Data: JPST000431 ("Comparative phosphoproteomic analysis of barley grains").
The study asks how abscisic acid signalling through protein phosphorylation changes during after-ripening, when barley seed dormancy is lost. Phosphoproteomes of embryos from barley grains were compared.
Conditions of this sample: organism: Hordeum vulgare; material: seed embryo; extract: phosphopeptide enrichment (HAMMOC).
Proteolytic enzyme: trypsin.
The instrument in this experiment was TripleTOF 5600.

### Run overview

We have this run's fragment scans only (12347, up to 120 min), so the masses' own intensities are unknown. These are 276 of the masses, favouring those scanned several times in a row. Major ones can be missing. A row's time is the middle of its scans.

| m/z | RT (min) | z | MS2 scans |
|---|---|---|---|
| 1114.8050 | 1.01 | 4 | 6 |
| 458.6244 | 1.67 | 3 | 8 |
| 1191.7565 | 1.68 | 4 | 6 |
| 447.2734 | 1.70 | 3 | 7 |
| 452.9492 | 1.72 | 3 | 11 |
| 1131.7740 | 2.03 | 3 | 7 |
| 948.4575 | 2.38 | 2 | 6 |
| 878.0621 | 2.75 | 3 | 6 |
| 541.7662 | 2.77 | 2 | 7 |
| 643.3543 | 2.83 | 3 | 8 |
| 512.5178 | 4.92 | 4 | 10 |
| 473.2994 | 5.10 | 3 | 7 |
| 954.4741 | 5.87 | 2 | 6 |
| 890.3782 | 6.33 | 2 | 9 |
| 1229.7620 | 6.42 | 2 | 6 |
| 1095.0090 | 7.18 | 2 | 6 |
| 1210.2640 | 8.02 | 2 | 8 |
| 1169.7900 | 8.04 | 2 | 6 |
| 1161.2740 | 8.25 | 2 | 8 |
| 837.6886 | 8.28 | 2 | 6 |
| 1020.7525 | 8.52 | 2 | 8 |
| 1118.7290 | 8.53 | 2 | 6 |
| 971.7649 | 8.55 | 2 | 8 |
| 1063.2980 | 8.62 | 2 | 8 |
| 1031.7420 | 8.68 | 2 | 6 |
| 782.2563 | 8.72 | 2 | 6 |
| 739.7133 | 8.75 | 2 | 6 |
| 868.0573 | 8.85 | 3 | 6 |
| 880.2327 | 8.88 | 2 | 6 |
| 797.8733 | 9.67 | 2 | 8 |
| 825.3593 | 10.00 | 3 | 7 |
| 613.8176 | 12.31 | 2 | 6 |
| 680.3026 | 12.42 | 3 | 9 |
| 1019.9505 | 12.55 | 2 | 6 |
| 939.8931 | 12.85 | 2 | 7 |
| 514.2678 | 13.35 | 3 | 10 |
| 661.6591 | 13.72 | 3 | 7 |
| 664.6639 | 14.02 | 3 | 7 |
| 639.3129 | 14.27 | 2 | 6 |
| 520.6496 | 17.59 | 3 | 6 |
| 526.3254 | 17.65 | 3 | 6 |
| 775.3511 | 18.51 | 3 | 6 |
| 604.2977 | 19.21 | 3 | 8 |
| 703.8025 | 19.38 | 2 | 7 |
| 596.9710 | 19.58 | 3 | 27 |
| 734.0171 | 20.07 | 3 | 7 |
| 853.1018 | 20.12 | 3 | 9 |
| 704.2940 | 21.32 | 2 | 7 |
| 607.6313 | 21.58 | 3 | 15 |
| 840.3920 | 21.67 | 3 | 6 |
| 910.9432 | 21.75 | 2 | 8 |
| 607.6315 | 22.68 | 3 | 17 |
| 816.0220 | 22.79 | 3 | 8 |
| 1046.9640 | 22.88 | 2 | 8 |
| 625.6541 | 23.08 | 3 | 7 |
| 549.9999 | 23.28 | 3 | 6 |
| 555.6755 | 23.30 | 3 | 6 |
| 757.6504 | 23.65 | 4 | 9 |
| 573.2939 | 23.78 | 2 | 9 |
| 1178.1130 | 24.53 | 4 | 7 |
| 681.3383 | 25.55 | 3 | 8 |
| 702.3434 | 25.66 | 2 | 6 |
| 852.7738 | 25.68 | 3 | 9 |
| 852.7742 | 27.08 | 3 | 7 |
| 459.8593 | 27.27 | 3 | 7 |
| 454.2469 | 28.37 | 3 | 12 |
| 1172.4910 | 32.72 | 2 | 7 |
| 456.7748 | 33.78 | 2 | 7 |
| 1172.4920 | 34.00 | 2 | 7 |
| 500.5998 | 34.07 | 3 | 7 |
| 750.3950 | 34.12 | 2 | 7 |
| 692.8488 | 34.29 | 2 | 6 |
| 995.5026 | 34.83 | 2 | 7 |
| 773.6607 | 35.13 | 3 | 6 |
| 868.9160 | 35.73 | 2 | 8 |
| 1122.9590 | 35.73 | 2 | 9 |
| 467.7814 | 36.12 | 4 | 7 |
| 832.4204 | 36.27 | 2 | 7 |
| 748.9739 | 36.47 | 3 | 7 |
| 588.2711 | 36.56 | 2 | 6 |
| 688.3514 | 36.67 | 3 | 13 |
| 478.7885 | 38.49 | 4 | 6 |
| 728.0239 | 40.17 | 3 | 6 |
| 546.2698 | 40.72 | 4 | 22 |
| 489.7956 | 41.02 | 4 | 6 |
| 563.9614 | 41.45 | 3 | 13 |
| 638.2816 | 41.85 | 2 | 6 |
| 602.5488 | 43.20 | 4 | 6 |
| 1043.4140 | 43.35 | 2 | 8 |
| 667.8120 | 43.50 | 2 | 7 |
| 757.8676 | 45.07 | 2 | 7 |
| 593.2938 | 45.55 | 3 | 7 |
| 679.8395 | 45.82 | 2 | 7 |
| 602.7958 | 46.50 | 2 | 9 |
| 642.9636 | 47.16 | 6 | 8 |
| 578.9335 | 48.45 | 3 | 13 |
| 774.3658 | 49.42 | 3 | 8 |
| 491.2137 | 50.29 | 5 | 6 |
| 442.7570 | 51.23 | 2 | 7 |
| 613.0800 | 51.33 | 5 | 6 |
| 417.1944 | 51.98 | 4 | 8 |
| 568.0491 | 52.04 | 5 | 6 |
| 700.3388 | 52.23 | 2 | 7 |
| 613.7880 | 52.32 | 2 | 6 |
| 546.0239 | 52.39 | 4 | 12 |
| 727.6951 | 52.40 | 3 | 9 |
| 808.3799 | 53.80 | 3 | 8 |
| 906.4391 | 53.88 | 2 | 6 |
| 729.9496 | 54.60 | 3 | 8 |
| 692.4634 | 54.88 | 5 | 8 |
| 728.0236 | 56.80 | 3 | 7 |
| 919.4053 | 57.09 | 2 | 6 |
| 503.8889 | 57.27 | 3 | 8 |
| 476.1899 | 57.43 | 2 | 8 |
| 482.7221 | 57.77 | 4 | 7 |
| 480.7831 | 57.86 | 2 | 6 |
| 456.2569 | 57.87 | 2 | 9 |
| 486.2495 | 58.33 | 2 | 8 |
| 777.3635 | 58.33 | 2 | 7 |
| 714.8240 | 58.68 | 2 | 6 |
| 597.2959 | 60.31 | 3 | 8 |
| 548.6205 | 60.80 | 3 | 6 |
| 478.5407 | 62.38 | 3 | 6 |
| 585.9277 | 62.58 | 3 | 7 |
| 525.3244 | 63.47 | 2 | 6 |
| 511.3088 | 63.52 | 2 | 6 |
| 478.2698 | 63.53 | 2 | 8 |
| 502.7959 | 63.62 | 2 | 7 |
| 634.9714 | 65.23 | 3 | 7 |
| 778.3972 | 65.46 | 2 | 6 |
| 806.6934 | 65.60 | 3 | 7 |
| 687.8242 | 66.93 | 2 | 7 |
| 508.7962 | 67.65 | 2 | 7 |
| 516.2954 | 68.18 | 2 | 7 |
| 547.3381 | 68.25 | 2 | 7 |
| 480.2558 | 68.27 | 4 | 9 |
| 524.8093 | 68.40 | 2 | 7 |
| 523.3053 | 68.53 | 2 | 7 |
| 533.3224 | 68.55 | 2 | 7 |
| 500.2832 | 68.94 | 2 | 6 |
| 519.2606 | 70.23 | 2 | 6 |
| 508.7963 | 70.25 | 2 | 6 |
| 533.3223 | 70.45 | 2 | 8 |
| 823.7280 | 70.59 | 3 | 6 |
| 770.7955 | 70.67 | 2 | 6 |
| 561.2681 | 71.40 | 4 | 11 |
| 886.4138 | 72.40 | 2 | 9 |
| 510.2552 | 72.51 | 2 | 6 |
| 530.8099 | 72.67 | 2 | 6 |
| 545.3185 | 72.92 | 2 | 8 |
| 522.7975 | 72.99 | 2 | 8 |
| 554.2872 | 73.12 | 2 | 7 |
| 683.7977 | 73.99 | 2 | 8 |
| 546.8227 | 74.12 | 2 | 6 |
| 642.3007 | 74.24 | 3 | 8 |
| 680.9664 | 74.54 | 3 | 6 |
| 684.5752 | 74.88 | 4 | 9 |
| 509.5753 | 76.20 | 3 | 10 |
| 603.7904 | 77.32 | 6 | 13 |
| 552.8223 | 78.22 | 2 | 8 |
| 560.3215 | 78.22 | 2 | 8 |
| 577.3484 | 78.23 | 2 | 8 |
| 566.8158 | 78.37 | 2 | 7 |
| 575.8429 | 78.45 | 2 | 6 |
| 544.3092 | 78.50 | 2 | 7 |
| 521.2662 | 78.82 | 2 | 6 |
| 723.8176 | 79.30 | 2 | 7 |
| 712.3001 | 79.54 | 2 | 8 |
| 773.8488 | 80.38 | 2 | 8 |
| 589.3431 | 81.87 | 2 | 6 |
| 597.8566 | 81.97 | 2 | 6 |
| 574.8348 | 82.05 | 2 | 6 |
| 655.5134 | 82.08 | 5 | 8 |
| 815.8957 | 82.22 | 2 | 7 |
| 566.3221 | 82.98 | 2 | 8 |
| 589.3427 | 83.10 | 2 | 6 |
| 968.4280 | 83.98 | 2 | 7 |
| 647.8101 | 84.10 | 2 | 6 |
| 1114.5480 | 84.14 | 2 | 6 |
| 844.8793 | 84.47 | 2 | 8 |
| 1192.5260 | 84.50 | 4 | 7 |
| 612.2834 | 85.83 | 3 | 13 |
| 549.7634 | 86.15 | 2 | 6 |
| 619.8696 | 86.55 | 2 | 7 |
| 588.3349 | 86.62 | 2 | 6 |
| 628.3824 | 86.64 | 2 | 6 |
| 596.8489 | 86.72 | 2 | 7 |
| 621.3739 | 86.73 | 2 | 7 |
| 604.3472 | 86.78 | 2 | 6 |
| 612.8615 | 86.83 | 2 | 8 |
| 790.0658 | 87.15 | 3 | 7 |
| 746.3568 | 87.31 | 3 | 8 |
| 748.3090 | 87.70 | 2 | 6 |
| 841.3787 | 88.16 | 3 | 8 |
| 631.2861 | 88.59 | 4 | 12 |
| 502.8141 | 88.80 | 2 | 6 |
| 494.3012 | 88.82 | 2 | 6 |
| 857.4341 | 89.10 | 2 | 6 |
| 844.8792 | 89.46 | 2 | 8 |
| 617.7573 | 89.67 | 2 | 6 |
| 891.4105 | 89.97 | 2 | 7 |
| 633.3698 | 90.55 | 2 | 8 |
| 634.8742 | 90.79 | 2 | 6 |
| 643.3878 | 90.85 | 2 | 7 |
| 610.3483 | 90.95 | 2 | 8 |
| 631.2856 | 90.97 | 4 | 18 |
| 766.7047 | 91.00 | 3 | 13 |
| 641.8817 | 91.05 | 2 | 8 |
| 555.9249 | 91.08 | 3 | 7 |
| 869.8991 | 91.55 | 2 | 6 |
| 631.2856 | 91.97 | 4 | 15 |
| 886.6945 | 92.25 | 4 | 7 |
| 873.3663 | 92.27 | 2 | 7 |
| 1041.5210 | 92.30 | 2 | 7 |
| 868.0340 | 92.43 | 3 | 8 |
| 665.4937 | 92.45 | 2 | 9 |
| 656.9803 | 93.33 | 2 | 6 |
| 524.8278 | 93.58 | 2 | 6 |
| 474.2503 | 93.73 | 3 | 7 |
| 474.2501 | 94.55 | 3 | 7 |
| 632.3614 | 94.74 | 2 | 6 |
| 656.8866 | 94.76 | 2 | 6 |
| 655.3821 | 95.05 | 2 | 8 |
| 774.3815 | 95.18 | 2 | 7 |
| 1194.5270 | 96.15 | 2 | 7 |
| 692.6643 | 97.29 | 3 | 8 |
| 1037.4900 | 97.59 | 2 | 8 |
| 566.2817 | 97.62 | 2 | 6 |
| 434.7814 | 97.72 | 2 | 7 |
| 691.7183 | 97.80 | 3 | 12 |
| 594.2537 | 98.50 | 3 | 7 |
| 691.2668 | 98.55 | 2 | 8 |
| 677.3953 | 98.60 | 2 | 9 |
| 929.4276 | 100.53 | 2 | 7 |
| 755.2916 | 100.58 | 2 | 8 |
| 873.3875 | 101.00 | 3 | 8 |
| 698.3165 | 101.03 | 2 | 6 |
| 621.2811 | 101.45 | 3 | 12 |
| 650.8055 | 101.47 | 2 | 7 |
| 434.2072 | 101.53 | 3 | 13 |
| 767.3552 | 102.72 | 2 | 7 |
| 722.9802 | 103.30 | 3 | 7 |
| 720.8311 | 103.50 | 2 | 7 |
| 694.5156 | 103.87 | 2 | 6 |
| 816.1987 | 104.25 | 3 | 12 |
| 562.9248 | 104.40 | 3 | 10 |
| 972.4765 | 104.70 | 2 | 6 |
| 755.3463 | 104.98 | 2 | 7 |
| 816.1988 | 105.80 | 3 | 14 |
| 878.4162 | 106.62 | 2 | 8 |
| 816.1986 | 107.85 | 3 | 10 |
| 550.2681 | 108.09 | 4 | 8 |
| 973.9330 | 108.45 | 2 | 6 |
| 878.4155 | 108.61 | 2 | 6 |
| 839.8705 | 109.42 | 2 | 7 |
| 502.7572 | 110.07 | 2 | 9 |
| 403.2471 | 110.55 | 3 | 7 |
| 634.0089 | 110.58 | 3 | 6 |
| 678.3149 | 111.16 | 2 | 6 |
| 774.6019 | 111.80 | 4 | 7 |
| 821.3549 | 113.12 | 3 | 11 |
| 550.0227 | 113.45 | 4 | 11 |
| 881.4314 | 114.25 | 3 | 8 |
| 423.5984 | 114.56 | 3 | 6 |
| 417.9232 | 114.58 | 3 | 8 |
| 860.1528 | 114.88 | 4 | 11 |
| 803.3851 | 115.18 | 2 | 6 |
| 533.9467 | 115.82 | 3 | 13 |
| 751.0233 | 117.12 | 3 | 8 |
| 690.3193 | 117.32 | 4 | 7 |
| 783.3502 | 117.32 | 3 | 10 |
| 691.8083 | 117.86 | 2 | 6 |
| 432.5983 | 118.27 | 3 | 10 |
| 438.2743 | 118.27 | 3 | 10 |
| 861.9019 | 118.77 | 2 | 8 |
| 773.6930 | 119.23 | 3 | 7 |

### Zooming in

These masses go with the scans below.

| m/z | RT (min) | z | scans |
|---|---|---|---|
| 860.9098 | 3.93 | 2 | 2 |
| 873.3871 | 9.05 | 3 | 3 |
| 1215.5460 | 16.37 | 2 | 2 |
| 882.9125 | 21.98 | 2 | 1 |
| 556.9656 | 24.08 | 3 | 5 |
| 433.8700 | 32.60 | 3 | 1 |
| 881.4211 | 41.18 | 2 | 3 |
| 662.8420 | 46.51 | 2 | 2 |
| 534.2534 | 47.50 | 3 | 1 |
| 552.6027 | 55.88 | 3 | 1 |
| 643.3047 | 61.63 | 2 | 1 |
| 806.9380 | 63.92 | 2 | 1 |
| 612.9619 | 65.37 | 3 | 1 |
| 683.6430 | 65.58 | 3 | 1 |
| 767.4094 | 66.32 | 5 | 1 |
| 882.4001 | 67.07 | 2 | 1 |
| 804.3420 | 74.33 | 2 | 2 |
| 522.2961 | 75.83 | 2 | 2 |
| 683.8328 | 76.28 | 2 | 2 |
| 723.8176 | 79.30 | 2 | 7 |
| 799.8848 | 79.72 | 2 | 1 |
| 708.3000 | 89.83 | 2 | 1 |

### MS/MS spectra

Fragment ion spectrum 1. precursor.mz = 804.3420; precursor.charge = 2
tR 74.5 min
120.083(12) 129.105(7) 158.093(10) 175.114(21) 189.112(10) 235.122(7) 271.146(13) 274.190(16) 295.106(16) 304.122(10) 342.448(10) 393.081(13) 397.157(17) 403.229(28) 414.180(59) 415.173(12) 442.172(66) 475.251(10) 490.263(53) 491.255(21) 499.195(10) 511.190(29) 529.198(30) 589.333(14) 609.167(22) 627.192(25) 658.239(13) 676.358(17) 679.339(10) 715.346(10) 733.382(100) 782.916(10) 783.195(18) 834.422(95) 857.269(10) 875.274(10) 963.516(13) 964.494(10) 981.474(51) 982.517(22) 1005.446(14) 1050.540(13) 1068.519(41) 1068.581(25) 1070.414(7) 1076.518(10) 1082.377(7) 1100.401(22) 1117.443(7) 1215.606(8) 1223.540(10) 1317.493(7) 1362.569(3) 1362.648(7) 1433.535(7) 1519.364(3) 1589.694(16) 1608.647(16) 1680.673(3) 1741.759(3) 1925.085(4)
Rank 1: [Gln->pyro-Glu]-QNS[Phospho]FSFTGSVSEVR
Match confidence: 0.99
Peaks accounted for: 120.083 Imm-F, 158.093 y1-NH3+, 274.190 y2+, 295.106 b3-H3PO4+, 393.081 b3+, 403.229 y3+, 442.172 b4-H3PO4+, 490.263 y4+, 491.255 y9++, 529.198 b5-H3PO4+, 589.333 y5+, 609.167 b5-H2O+, 627.192 b5+, 676.358 y6+, 733.382 y7+, 834.422 y8+, 1050.540 y10-H2O+, 1068.519 y10+, 1100.401 b10-H2O+, 1215.606 y11+, 1317.493 b12-NH3+, 1433.535 b13+

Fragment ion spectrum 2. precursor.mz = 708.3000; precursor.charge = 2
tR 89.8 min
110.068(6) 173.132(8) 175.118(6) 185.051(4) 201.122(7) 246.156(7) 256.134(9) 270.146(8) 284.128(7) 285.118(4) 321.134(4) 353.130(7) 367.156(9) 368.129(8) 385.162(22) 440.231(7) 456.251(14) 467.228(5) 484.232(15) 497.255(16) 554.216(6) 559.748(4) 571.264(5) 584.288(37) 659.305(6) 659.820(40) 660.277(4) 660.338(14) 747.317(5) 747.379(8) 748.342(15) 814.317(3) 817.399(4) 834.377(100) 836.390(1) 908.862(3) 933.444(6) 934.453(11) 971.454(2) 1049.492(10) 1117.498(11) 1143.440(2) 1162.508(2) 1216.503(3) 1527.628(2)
Rank 1: SLS[Phospho]DVSYSGGHAR
Match confidence: 0.95
Peaks accounted for: 110.068 Imm-H, 175.118 y1+, 201.122 b2+, 246.156 y2+, 270.146 b3-H3PO4+, 440.231 y4+, 467.228 y9++, 484.232 b5-H3PO4+, 497.255 y5+, 571.264 b6-H3PO4+, 584.288 y6+, 659.305 precursor-H3PO4++, 834.377 y8+, 933.444 y9+, 1117.498 y11-H3PO4+

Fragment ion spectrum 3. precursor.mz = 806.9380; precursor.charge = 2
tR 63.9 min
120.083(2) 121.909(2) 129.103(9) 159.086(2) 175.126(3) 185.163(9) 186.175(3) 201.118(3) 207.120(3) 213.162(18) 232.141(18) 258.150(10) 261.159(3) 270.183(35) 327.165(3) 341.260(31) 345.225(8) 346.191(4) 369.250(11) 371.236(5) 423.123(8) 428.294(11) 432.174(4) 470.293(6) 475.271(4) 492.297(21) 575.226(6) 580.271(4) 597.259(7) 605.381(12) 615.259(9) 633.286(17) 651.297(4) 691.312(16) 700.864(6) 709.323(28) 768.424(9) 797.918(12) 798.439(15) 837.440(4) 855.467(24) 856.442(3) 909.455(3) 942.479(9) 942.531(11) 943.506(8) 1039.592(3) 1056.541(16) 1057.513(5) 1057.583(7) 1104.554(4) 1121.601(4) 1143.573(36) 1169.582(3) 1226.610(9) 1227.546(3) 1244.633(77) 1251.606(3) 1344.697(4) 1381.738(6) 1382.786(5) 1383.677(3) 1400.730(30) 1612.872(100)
Rank 1: IVGVTSNSSYIFIGR
Match confidence: 0.99
Peaks accounted for: 120.083 Imm-F, 185.163 a2+, 213.162 b2+, 232.141 y2+, 261.159 internal-IF, 270.183 b3+, 345.225 y3+, 369.250 b4+, 470.293 b5+, 475.271 y4-NH3+, 492.297 y4+, 605.381 y5+, 700.864 y13++, 797.918 precursor-H2O++, 798.439 precursor-NH3++, 855.467 y7+, 1056.541 y9+, 1104.554 b11-NH3+, 1121.601 b11+, 1143.573 y10+, 1226.610 y11-H2O+, 1244.633 y11+, 1251.606 b12-NH3+, 1381.738 b13+, 1383.677 y13-NH3+, 1400.730 y13+, 1612.872 precursor+

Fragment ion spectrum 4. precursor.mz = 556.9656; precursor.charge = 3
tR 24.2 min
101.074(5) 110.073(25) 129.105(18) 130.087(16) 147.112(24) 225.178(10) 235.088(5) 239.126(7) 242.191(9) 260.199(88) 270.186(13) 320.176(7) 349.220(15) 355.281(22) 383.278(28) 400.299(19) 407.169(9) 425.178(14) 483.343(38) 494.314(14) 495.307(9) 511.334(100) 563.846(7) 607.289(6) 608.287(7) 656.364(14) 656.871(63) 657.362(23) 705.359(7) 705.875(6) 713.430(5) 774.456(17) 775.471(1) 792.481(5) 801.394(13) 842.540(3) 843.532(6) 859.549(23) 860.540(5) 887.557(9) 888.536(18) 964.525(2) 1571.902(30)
Rank 1: RLLQPPSLHT[Phospho]ADIK
Match confidence: 0.75
Close rivals: RLLQPPS[Phospho]LHTADIK, probability 0.15
Too few site-determining ions to place the modification firmly.
Peaks accounted for (top candidate): 110.073 Imm-H, 130.087 y1-NH3+, 147.112 y1+, 260.199 y2+, 355.281 a3+, 383.278 b3+, 483.343 a4+, 494.314 b4-NH3+, 511.334 b4+, 656.364 b12-H3PO4++, 705.359 b12++, 774.456 b7-H2O+, 792.481 b7+, 887.557 b8-H2O+, 888.536 b8-NH3+

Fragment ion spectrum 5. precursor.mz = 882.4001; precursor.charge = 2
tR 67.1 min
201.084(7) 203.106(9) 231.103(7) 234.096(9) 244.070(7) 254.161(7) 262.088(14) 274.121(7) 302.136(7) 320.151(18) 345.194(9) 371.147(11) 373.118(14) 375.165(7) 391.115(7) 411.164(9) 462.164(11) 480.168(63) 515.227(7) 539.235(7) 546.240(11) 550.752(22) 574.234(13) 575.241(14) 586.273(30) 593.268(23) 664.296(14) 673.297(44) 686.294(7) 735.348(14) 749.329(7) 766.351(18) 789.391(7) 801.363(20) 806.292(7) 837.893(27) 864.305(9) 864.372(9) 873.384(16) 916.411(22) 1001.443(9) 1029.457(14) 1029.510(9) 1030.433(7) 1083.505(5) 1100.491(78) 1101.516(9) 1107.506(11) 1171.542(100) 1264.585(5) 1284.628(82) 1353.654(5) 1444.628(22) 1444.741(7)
Rank 1: DTHGYVGADLAALC[Carbamidomethyl]TEA
Match confidence: 0.99
Peaks accounted for: 201.084 y2-H2O+, 262.088 internal-C[Carbamidomethyl]T, 274.121 internal-LC[Carbamidomethyl], 302.136 y3-H2O+, 320.151 y3+, 411.164 b4+, 462.164 y4-H2O+, 480.168 y4+, 515.227 b10++, 550.752 b11++, 574.234 b5+, 575.241 y5-H2O+, 586.273 b12++, 593.268 y5+, 664.296 y6+, 673.297 b6+, 735.348 y7+, 801.363 b8+, 873.384 precursor-H2O++, 1029.457 b10+, 1100.491 b11+, 1171.542 b12+, 1284.628 b13+, 1353.654 y13+, 1444.628 b14+

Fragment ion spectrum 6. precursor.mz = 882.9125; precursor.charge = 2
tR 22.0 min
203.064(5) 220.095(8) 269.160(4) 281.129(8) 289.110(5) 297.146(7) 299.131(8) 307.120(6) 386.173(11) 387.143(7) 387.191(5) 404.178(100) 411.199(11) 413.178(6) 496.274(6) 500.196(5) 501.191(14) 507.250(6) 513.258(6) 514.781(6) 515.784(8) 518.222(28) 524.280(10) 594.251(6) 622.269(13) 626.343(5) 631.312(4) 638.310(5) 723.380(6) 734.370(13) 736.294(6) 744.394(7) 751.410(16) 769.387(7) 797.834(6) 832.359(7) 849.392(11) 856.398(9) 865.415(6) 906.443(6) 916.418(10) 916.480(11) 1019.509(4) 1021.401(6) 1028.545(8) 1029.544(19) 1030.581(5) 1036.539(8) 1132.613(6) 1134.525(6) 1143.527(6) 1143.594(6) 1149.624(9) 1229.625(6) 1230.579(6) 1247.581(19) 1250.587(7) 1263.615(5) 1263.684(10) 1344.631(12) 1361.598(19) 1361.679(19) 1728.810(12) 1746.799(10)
Rank 1: NS[Phospho]LNLNLGDILNPSNS
Match confidence: 0.99
Peaks accounted for: 203.064 y2-NH3+, 220.095 y2+, 289.110 y3-H2O+, 307.120 y3+, 386.173 y4-H2O+, 387.143 y4-NH3+, 404.178 y4+, 411.199 b4-H3PO4+, 413.178 internal-NPSN, 501.191 y5-NH3+, 518.222 y5+, 524.280 b5-H3PO4+, 622.269 b5+, 631.312 y6+, 736.294 b6+, 744.394 y7+, 751.410 b7-H3PO4+, 832.359 b7-NH3+, 849.392 b7+, 1036.539 b10-H3PO4+, 1134.525 b10+, 1149.624 b11-H3PO4+, 1230.579 b11-NH3+, 1247.581 b11+, 1263.684 b12-H3PO4+, 1344.631 b12-NH3+

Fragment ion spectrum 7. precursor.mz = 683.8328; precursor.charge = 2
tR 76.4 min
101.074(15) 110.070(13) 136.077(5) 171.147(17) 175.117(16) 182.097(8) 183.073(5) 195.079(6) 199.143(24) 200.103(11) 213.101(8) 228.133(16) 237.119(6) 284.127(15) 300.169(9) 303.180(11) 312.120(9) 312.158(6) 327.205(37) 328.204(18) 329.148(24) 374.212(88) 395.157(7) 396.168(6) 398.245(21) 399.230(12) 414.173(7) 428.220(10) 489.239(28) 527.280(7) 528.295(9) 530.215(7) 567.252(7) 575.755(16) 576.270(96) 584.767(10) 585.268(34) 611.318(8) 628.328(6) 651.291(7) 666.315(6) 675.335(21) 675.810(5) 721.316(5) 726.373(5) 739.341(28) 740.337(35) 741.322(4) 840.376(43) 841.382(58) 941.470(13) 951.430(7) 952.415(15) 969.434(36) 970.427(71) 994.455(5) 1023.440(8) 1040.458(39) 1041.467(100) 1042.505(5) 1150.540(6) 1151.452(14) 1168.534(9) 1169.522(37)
Rank 1: VVQAETYSDAGAR
Match confidence: 0.99
Peaks accounted for: 136.077 Imm-Y, 171.147 a2+, 175.117 y1+, 199.143 b2+, 200.103 internal-QA, 228.133 internal-VQ, 303.180 y3+, 327.205 b3+, 374.212 y4+, 398.245 b4+, 489.239 y5+, 527.280 b5+, 575.755 y11-H2O++, 576.270 y6+, 584.767 y11++, 628.328 b6+, 721.316 y7-H2O+, 739.341 y7+, 840.376 y8+, 951.430 y9-H2O+, 952.415 y9-NH3+, 969.434 y9+, 1023.440 y10-NH3+, 1040.458 y10+, 1168.534 y11+

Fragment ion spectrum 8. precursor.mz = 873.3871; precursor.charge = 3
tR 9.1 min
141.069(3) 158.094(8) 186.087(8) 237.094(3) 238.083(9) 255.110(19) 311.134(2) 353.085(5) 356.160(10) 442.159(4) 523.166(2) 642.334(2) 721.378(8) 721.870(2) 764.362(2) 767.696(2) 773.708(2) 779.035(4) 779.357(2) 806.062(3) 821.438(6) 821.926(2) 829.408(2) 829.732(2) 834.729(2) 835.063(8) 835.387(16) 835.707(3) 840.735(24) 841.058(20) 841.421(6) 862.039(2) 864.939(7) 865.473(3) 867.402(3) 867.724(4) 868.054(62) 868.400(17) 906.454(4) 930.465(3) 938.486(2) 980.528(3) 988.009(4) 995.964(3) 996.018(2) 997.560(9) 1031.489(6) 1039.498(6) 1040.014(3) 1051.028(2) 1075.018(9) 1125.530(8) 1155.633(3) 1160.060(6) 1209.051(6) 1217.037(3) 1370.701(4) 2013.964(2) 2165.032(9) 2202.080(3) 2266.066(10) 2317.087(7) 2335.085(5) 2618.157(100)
Rank 1: NAS[Phospho]TSSDM[Oxidation]SSLASQGTPSNSAPLRR
Match confidence: 0.95
Peaks accounted for: 158.094 a2+, 186.087 b2+, 255.110 b3-H3PO4+, 353.085 b3+, 356.160 b4-H3PO4+, 642.334 y12++, 721.378 y14++, 821.438 y16++, 840.735 precursor-H3PO4+++, 864.939 y17++, 867.402 precursor-H2O+++, 867.724 precursor-NH3+++, 938.486 y18++, 980.528 y9-NH3+, 997.560 y9+, 1039.498 y20++, 1155.633 y11+, 1217.037 y23++, 1370.701 y13+, 2165.032 y21+, 2202.080 y22-CH4SO+, 2266.066 y22+, 2335.085 y23-H3PO4+, 2618.157 precursor+

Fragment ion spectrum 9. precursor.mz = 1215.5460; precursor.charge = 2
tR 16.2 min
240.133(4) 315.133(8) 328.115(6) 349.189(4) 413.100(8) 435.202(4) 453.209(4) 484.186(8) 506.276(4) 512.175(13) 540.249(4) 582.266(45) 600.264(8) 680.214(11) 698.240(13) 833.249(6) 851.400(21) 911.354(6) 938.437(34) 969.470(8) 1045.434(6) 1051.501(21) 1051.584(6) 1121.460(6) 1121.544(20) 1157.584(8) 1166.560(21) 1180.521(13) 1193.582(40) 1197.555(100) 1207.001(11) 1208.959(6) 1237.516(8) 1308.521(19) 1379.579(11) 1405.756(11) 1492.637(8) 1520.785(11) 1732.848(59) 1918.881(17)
Rank 1: S[Phospho]SSAVGEPDDLVAALSGMNLSSSR
Match confidence: 0.60
Close rivals: SSS[Phospho]AVGEPDDLVAALSGMNLSSSR, probability 0.15; SS[Phospho]SAVGEPDDLVAALSGMNLSSSR, probability 0.15
Too few site-determining ions to place the modification firmly.
Peaks accounted for (top candidate): 315.133 b4-H3PO4+, 328.115 internal-PDD, 349.189 y3+, 413.100 b4+, 512.175 b5+, 600.264 b7-H3PO4+, 698.240 b7+, 851.400 y8+, 938.437 y9+, 1051.501 y10+, 1166.560 precursor-H3PO4++, 1193.582 y12+, 1237.516 b12+, 1308.521 b13+, 1379.579 b14+, 1405.756 y14+, 1492.637 b15+, 1520.785 y15+, 1732.848 y17+, 1918.881 y19+

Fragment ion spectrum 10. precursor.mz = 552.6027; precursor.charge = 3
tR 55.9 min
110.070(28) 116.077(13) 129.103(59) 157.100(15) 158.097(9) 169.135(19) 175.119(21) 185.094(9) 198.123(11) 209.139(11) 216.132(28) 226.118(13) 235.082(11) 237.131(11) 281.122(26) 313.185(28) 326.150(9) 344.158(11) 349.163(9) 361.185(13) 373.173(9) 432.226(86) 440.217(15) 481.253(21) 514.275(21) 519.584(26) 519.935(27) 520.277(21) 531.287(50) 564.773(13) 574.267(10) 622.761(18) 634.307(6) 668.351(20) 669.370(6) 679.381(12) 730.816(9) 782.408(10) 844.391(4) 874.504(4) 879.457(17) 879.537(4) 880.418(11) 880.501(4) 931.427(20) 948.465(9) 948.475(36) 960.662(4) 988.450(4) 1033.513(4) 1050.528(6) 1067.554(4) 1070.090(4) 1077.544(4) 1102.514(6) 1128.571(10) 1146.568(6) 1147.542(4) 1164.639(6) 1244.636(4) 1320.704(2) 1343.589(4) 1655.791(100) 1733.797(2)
Rank 1: VPSKPTS[Phospho]PNHVAGER
Match confidence: 0.90
Close rivals: VPS[Phospho]KPTSPNHVAGER, probability 0.05
Too few site-determining ions to place the modification firmly.
Peaks accounted for (top candidate): 110.070 Imm-H, 169.135 a2+, 175.119 y1+, 313.185 internal-PSK, 344.158 y3-NH3+, 349.163 internal-PNH, 361.185 y3+, 432.226 y4+, 440.217 y8++, 514.275 b10-H3PO4++, 519.584 y14+++, 519.935 precursor-H3PO4+++, 531.287 y5+, 668.351 y6+, 679.381 b7-H3PO4+, 879.457 y8+, 948.465 y9-H3PO4+, 988.450 b9+, 1146.568 y11-H3PO4+, 1655.791 precursor+

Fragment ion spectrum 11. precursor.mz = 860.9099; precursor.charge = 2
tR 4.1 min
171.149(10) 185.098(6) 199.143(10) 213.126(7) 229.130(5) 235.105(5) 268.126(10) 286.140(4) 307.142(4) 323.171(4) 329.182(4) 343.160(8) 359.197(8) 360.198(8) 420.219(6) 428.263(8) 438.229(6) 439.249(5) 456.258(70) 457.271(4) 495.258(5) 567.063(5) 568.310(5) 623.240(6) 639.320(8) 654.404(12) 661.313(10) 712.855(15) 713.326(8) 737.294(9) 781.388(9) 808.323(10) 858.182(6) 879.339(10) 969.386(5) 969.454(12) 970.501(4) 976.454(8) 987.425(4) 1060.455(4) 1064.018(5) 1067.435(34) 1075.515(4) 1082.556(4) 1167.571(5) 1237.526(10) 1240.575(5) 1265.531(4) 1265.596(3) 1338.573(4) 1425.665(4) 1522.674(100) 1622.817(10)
Rank 1: VVPSTGIGMAANS[Phospho]PPSR
Match confidence: 0.99
Peaks accounted for: 171.149 a2+, 199.143 b2+, 268.126 internal-PST-H2O, 286.140 internal-PST, 329.182 internal-TGIG, 343.160 internal-PSTG, 359.197 y3+, 456.258 y4+, 639.320 y6-H3PO4+, 712.855 y15-H3PO4++, 713.326 y14++, 737.294 y6+, 781.388 y8-H3PO4+, 808.323 y7+, 969.454 y10-H3PO4+, 1067.435 y10+, 1082.556 y11-H3PO4+, 1167.571 b13-H3PO4+, 1237.526 y12+, 1338.573 y13+, 1522.674 y15+

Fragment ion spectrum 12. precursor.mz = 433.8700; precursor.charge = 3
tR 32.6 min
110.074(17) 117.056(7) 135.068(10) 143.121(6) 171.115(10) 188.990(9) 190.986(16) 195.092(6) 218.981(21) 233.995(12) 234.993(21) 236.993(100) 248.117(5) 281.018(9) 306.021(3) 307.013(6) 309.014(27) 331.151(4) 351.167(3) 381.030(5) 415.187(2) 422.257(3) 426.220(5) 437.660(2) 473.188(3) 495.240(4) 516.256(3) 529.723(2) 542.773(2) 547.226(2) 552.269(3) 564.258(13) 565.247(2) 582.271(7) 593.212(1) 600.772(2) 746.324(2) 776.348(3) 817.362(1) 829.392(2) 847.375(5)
Rank 1: VAALAGHSS[Phospho]GHGR
Match confidence: 0.95
Peaks accounted for: 110.074 Imm-H, 143.121 a2+, 171.115 b2+, 426.220 y4+, 473.188 y9++, 495.240 y5-H3PO4+, 516.256 y11-H3PO4++, 529.723 y10++, 565.247 y11++, 582.271 y6-H3PO4+, 593.212 y5+, 600.772 y12++, 776.348 y8-H3PO4+, 847.375 y9-H3PO4+

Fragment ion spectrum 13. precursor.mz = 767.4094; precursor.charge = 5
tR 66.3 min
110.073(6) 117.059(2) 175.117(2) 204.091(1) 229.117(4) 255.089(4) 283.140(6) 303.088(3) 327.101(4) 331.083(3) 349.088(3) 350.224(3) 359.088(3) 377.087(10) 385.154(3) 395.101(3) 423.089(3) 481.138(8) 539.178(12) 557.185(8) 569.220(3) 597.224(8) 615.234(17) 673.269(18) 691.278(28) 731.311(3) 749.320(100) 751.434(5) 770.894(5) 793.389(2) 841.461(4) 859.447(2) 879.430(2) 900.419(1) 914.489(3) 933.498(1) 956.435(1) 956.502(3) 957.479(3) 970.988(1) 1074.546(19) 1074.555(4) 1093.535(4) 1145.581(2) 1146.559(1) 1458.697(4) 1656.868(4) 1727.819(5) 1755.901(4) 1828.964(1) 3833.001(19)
Rank 1: RLIANASDDHHLDVVVHLVSTPANLAPLAHHQTDR
Match confidence: 0.90
Peaks accounted for: 110.073 Imm-H, 175.117 y1+, 770.894 y14++, 841.461 b8+, 914.489 y17++, 1074.546 y9+, 1093.535 b10+, 1145.581 y10+, 1458.697 b13+, 1656.868 b15+, 1755.901 b16+, 3833.001 precursor+

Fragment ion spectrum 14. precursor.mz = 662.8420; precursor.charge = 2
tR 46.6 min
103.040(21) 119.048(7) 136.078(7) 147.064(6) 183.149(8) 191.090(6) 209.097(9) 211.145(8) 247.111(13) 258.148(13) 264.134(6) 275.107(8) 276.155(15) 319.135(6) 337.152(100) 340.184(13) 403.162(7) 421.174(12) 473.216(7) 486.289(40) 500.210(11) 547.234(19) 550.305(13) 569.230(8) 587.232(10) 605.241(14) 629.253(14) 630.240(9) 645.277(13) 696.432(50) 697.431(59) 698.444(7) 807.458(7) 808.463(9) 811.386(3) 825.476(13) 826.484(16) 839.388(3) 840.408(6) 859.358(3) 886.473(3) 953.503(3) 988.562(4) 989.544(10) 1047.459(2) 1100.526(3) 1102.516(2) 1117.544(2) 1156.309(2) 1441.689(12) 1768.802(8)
Rank 1: [Gln->pyro-Glu]-QPQYEPLPIEK
Match confidence: 0.99
Peaks accounted for: 136.078 Imm-Y, 183.149 internal-PL-CO, 211.145 internal-PL, 258.148 y2-H2O+, 276.155 y2+, 319.135 b3-H2O+, 337.152 b3+, 340.184 internal-EPL, 486.289 y4+, 500.210 b4+, 629.253 b5+, 696.432 y6+, 807.458 y7-H2O+, 825.476 y7+, 839.388 b7+

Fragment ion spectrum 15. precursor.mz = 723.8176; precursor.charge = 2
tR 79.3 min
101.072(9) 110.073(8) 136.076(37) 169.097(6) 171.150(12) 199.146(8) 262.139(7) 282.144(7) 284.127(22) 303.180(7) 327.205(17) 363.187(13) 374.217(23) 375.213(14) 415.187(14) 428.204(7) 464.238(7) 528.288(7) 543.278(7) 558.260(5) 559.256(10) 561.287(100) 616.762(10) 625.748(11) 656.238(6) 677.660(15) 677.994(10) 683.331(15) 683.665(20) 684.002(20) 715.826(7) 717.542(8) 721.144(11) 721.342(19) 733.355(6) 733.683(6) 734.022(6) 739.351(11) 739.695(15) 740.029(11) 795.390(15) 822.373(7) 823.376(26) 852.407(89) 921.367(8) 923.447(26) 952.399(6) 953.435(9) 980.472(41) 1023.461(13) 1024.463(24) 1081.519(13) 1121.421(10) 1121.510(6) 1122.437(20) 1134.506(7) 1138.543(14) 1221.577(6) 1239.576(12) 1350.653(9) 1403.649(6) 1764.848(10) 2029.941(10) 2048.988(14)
Relative to scan 7, this peptide measures about 79.97 Da heavier. The peaks in common include scan 7's b2+, b3+, y3+ and y4+. Shifted by that mass: that scan's y6+ to 656.238.
Rank 1: VVQAETYS[Phospho]DAGAR
Match confidence: 0.80
Close rivals: VVQAET[Phospho]YSDAGAR, probability 0.10
Too few site-determining ions to place the modification firmly.
Peaks accounted for (top candidate): 101.072 Imm-Q, 136.076 Imm-Y, 171.150 a2+, 199.146 b2+, 303.180 y3+, 327.205 b3+, 374.217 y4+, 656.238 y6+, 822.373 y8-H3PO4+
Probable co-eluting peptide: HGTAHTGPHGHHRPAAAAPADPAYTGTGAGAYPTTDK, 5+, precursor 724.35. Ions: 262.139 y2+, 363.187 y3+, 464.238 y4+, 561.287 y5+, 795.390 y7+, 923.447 y9+, 953.435 b10+, 980.472 y10+, 1081.519 y11+, 1138.543 y12+

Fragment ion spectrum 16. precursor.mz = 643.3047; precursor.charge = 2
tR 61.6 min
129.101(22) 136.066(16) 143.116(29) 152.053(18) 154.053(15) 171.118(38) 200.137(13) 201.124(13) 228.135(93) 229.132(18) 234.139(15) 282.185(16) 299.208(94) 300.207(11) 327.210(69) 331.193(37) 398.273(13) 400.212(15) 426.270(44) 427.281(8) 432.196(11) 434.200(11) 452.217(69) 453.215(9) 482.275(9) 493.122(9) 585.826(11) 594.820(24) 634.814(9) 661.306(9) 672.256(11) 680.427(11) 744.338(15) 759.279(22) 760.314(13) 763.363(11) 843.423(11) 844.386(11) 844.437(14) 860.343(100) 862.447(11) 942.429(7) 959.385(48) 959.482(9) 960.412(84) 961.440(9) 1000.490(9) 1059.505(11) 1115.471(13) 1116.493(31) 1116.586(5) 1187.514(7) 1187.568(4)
Rank 1: VAGVVTSSSS[Phospho]PSK
Match confidence: 0.85
Close rivals: VAGVVTSS[Phospho]SSPSK, probability 0.05; VAGVVTSSS[Phospho]SPSK, probability 0.05
Too few site-determining ions to place the modification firmly.
Peaks accounted for (top candidate): 129.101 y1-H2O+, 143.116 a2+, 200.137 a3+, 228.135 b3+, 331.193 y3+, 398.273 a5+, 400.212 y4-H3PO4+, 426.270 b5+, 661.306 y7-H3PO4+, 672.256 y6+, 759.279 y7+, 860.343 y8+

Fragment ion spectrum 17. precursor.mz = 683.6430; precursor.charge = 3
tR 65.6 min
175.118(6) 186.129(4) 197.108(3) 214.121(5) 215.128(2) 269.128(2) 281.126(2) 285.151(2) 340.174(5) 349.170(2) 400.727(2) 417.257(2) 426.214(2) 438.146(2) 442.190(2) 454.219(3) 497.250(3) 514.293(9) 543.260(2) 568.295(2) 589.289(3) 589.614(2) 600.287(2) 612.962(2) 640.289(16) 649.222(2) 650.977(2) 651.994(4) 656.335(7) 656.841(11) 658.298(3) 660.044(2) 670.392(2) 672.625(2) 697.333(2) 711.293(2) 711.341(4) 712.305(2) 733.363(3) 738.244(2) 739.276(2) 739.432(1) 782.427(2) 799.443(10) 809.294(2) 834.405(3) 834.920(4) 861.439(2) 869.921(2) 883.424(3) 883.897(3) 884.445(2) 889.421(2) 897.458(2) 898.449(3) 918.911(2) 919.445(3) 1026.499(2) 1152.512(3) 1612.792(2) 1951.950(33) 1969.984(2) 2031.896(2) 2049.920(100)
Rank 1: GRGS[Phospho]NADAPTQDERPIER
Match confidence: 0.90
Peaks accounted for: 175.118 y1+, 340.174 b4-H3PO4+, 438.146 b4+, 442.190 internal-PTQD, 454.219 b5-H3PO4+, 514.293 y4+, 640.289 b7-H3PO4+, 650.977 precursor-H3PO4+++, 656.335 y11++, 656.841 y11++ 13C, 670.392 y5+, 738.244 b7+, 782.427 y6-NH3+, 799.443 y6+, 809.294 b8+, 897.458 y7-NH3+, 1152.512 b12-H3PO4+

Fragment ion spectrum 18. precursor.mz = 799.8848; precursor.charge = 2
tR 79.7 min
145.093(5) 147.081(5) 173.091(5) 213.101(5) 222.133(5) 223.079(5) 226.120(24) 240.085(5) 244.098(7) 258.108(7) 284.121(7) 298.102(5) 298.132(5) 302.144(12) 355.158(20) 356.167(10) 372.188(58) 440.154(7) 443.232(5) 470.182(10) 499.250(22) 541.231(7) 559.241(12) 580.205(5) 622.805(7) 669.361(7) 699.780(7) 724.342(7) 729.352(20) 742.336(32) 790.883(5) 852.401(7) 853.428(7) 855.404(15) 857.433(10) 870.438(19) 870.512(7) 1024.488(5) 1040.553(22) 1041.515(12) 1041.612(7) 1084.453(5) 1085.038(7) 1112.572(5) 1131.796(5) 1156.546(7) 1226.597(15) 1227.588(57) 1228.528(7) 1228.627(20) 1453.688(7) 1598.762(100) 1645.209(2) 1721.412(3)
Rank 1: ATEADAGIKPSDAPQQ
Match confidence: 0.99
Peaks accounted for: 173.091 b2+, 226.120 internal-PQ, 258.108 y2-NH3+, 284.121 b3-H2O+, 355.158 b4-H2O+, 372.188 y3+, 443.232 y4+, 470.182 b5-H2O+, 541.231 b6-H2O+, 559.241 b6+, 729.352 b8+, 742.336 y7+, 790.883 precursor-H2O++, 857.433 b9+, 870.438 y8+, 1024.488 b11-NH3+, 1040.553 y10+, 1041.515 b11+, 1156.546 b12+, 1226.597 y12+, 1227.588 b13+, 1598.762 precursor+

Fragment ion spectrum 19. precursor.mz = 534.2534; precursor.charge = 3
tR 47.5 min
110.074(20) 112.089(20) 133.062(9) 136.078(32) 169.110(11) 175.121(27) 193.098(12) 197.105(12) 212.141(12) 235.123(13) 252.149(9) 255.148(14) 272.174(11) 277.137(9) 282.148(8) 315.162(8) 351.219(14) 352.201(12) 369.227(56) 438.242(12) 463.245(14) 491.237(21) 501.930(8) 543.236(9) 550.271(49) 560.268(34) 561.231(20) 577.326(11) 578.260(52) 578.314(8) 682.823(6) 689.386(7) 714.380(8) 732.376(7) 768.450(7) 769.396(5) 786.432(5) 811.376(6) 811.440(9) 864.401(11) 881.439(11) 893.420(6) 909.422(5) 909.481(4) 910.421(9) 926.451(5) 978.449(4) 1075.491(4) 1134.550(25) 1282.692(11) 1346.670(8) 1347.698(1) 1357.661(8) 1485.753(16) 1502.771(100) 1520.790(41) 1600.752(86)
Rank 1: RGYGGSPPHRS[Phospho]PPR
Match confidence: 0.90
Close rivals: RGYGGS[Phospho]PPHRSPPR, probability 0.05
Too few site-determining ions to place the modification firmly.
Peaks accounted for (top candidate): 110.074 Imm-H, 112.089 Imm-R-NH3, 136.078 Imm-Y, 175.121 y1+, 197.105 b2-NH3+, 255.148 y2-NH3+, 272.174 y2+, 282.148 internal-SPP, 351.219 y3-H2O+, 352.201 y3-NH3+, 369.227 y3+, 438.242 y4-H3PO4+, 463.245 a5+, 491.237 b5+, 560.268 b6-H2O+, 561.231 b6-NH3+, 578.260 b6+, 811.376 y6-H2O+, 881.439 a9+, 909.422 b9+, 926.451 y7+, 1134.550 b11-H3PO4+, 1346.670 y13-H3PO4+, 1600.752 precursor+

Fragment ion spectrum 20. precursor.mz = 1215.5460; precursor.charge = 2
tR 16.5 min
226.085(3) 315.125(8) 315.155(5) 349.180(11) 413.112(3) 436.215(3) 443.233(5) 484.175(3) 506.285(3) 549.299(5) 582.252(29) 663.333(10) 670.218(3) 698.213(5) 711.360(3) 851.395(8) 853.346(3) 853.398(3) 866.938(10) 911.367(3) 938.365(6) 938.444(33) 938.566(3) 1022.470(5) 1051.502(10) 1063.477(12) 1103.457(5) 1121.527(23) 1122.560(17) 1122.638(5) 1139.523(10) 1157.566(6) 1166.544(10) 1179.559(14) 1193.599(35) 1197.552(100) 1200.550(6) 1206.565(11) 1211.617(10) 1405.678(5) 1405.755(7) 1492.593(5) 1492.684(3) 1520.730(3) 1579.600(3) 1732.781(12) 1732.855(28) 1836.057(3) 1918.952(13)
Rank 1: S[Phospho]SSAVGEPDDLVAALSGMNLSSSR
Match confidence: 0.50
Close rivals: SSS[Phospho]AVGEPDDLVAALSGMNLSSSR, probability 0.25; SS[Phospho]SAVGEPDDLVAALSGMNLSSSR, probability 0.20
Too few site-determining ions to place the modification firmly.
Peaks accounted for (top candidate): 315.125 b4-H3PO4+, 349.180 y3+, 413.112 b4+, 436.215 y4+, 549.299 y5+, 663.333 y6+, 851.395 y8+, 866.938 y17++, 938.444 y9+, 1051.502 y10+, 1122.560 y11+, 1139.523 b12-H3PO4+, 1166.544 precursor-H3PO4++, 1193.599 y12+, 1206.565 precursor-H2O++, 1405.755 y14+, 1492.684 b15+, 1732.855 y17+, 1918.952 y19+

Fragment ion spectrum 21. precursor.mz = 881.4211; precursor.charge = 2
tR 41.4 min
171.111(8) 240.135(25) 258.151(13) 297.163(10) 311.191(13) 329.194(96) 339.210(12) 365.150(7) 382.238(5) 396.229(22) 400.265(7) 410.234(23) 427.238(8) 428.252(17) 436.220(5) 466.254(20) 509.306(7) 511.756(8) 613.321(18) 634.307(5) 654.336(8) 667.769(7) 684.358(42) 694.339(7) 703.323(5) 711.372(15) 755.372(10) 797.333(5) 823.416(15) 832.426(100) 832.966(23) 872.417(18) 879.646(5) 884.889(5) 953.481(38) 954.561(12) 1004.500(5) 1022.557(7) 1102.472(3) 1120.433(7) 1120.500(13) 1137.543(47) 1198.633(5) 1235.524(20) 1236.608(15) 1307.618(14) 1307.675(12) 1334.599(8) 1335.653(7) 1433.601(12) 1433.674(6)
Rank 1: GLSVAVDS[Phospho]PTAAFHPGR
Match confidence: 0.90
Close rivals: GLSVAVDSPT[Phospho]AAFHPGR, probability 0.10
Too few site-determining ions to place the modification firmly.
Peaks accounted for (top candidate): 171.111 b2+, 240.135 b3-H2O+, 329.194 y3+, 410.234 b5-H2O+, 428.252 b5+, 466.254 y4+, 509.306 b6-H2O+, 511.756 y10-H3PO4++, 613.321 y5+, 654.336 y13-H3PO4++, 684.358 y6+, 703.323 y13++, 711.372 b8-H3PO4+, 832.426 precursor-H3PO4++, 872.417 precursor-H2O++, 1102.472 y10-H2O+, 1120.500 y10+, 1137.543 y11-H3PO4+, 1198.633 b13-H3PO4+, 1235.524 y11+, 1236.608 y12-H3PO4+, 1334.599 y12+, 1335.653 b14-H3PO4+, 1433.674 b14+

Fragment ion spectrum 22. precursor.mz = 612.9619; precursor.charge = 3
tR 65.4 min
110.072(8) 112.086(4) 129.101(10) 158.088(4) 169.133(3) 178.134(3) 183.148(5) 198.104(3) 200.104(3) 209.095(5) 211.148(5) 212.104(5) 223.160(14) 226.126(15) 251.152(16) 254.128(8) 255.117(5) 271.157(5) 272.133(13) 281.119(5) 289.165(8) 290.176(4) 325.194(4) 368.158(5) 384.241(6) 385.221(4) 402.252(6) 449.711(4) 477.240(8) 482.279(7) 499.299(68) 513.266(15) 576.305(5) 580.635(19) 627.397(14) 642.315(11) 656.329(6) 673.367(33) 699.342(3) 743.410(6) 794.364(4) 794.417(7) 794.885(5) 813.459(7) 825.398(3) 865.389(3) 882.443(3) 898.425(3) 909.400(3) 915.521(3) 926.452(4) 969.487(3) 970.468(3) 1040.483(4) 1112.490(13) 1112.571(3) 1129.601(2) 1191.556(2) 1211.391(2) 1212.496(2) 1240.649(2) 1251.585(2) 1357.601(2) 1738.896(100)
Rank 1: RNLEEGGS[Phospho]TADKPINR
Match confidence: 0.50
Close rivals: RNLEEGGST[Phospho]ADKPINR, probability 0.25; RNLEEGGS[Phospho]TADKPLNR, probability 0.15
Peaks accounted for (top candidate): 254.128 b2-NH3+, 271.157 b2+, 272.133 y2-NH3+, 289.165 y2+, 384.241 b3+, 385.221 y3-NH3+, 402.252 y3+, 482.279 y4-NH3+, 499.299 y4+, 627.397 y5+, 642.315 b5+, 699.342 b6+, 813.459 y7+, 825.398 b8-H3PO4+, 926.452 b9-H3PO4+, 1112.490 b11-H3PO4+

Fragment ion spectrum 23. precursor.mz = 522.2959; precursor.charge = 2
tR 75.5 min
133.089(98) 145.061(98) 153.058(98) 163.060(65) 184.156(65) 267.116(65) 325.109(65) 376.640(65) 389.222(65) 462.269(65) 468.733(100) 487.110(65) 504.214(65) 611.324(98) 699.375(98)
Rank 1: GSAGPVISTVR
Match confidence: 0.60
Peaks accounted for: 145.061 b2+, 462.269 y4+

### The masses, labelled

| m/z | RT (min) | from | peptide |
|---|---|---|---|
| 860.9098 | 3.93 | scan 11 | VVPSTGIGMAANS[Phospho]PPSR |
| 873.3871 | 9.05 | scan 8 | NAS[Phospho]TSSDM[Oxidation]SSLASQGTPSNSAPLRR |
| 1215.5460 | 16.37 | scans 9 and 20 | S[Phospho]SSAVGEPDDLVAALSGMNLSSSR (site uncertain) |
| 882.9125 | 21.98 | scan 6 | NS[Phospho]LNLNLGDILNPSNS |
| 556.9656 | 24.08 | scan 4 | RLLQPPSLHT[Phospho]ADIK (site uncertain) |
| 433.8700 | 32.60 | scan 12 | VAALAGHSS[Phospho]GHGR |
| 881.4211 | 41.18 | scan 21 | GLSVAVDS[Phospho]PTAAFHPGR (site uncertain) |
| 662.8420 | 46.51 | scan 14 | [Gln->pyro-Glu]-QPQYEPLPIEK |
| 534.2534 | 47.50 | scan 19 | RGYGGSPPHRS[Phospho]PPR (site uncertain) |
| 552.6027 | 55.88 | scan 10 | VPSKPTS[Phospho]PNHVAGER (site uncertain) |
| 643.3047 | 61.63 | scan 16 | VAGVVTSSSS[Phospho]PSK (site uncertain) |
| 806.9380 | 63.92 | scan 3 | IVGVTSNSSYIFIGR |
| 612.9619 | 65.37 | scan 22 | RNLEEGGS[Phospho]TADKPINR (site uncertain) |
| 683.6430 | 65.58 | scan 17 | GRGS[Phospho]NADAPTQDERPIER |
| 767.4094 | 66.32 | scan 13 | RLIANASDDHHLDVVVHLVSTPANLAPLAHHQTDR |
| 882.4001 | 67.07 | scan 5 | DTHGYVGADLAALC[Carbamidomethyl]TEA |
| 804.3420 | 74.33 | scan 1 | [Gln->pyro-Glu]-QNS[Phospho]FSFTGSVSEVR |
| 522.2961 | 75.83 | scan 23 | GSAGPVISTVR (uncertain) |
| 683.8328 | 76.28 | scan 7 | VVQAETYSDAGAR |
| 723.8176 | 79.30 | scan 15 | VVQAETYS[Phospho]DAGAR (site uncertain) |
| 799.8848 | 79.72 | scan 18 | ATEADAGIKPSDAPQQ |
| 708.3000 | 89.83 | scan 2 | SLS[Phospho]DVSYSGGHAR |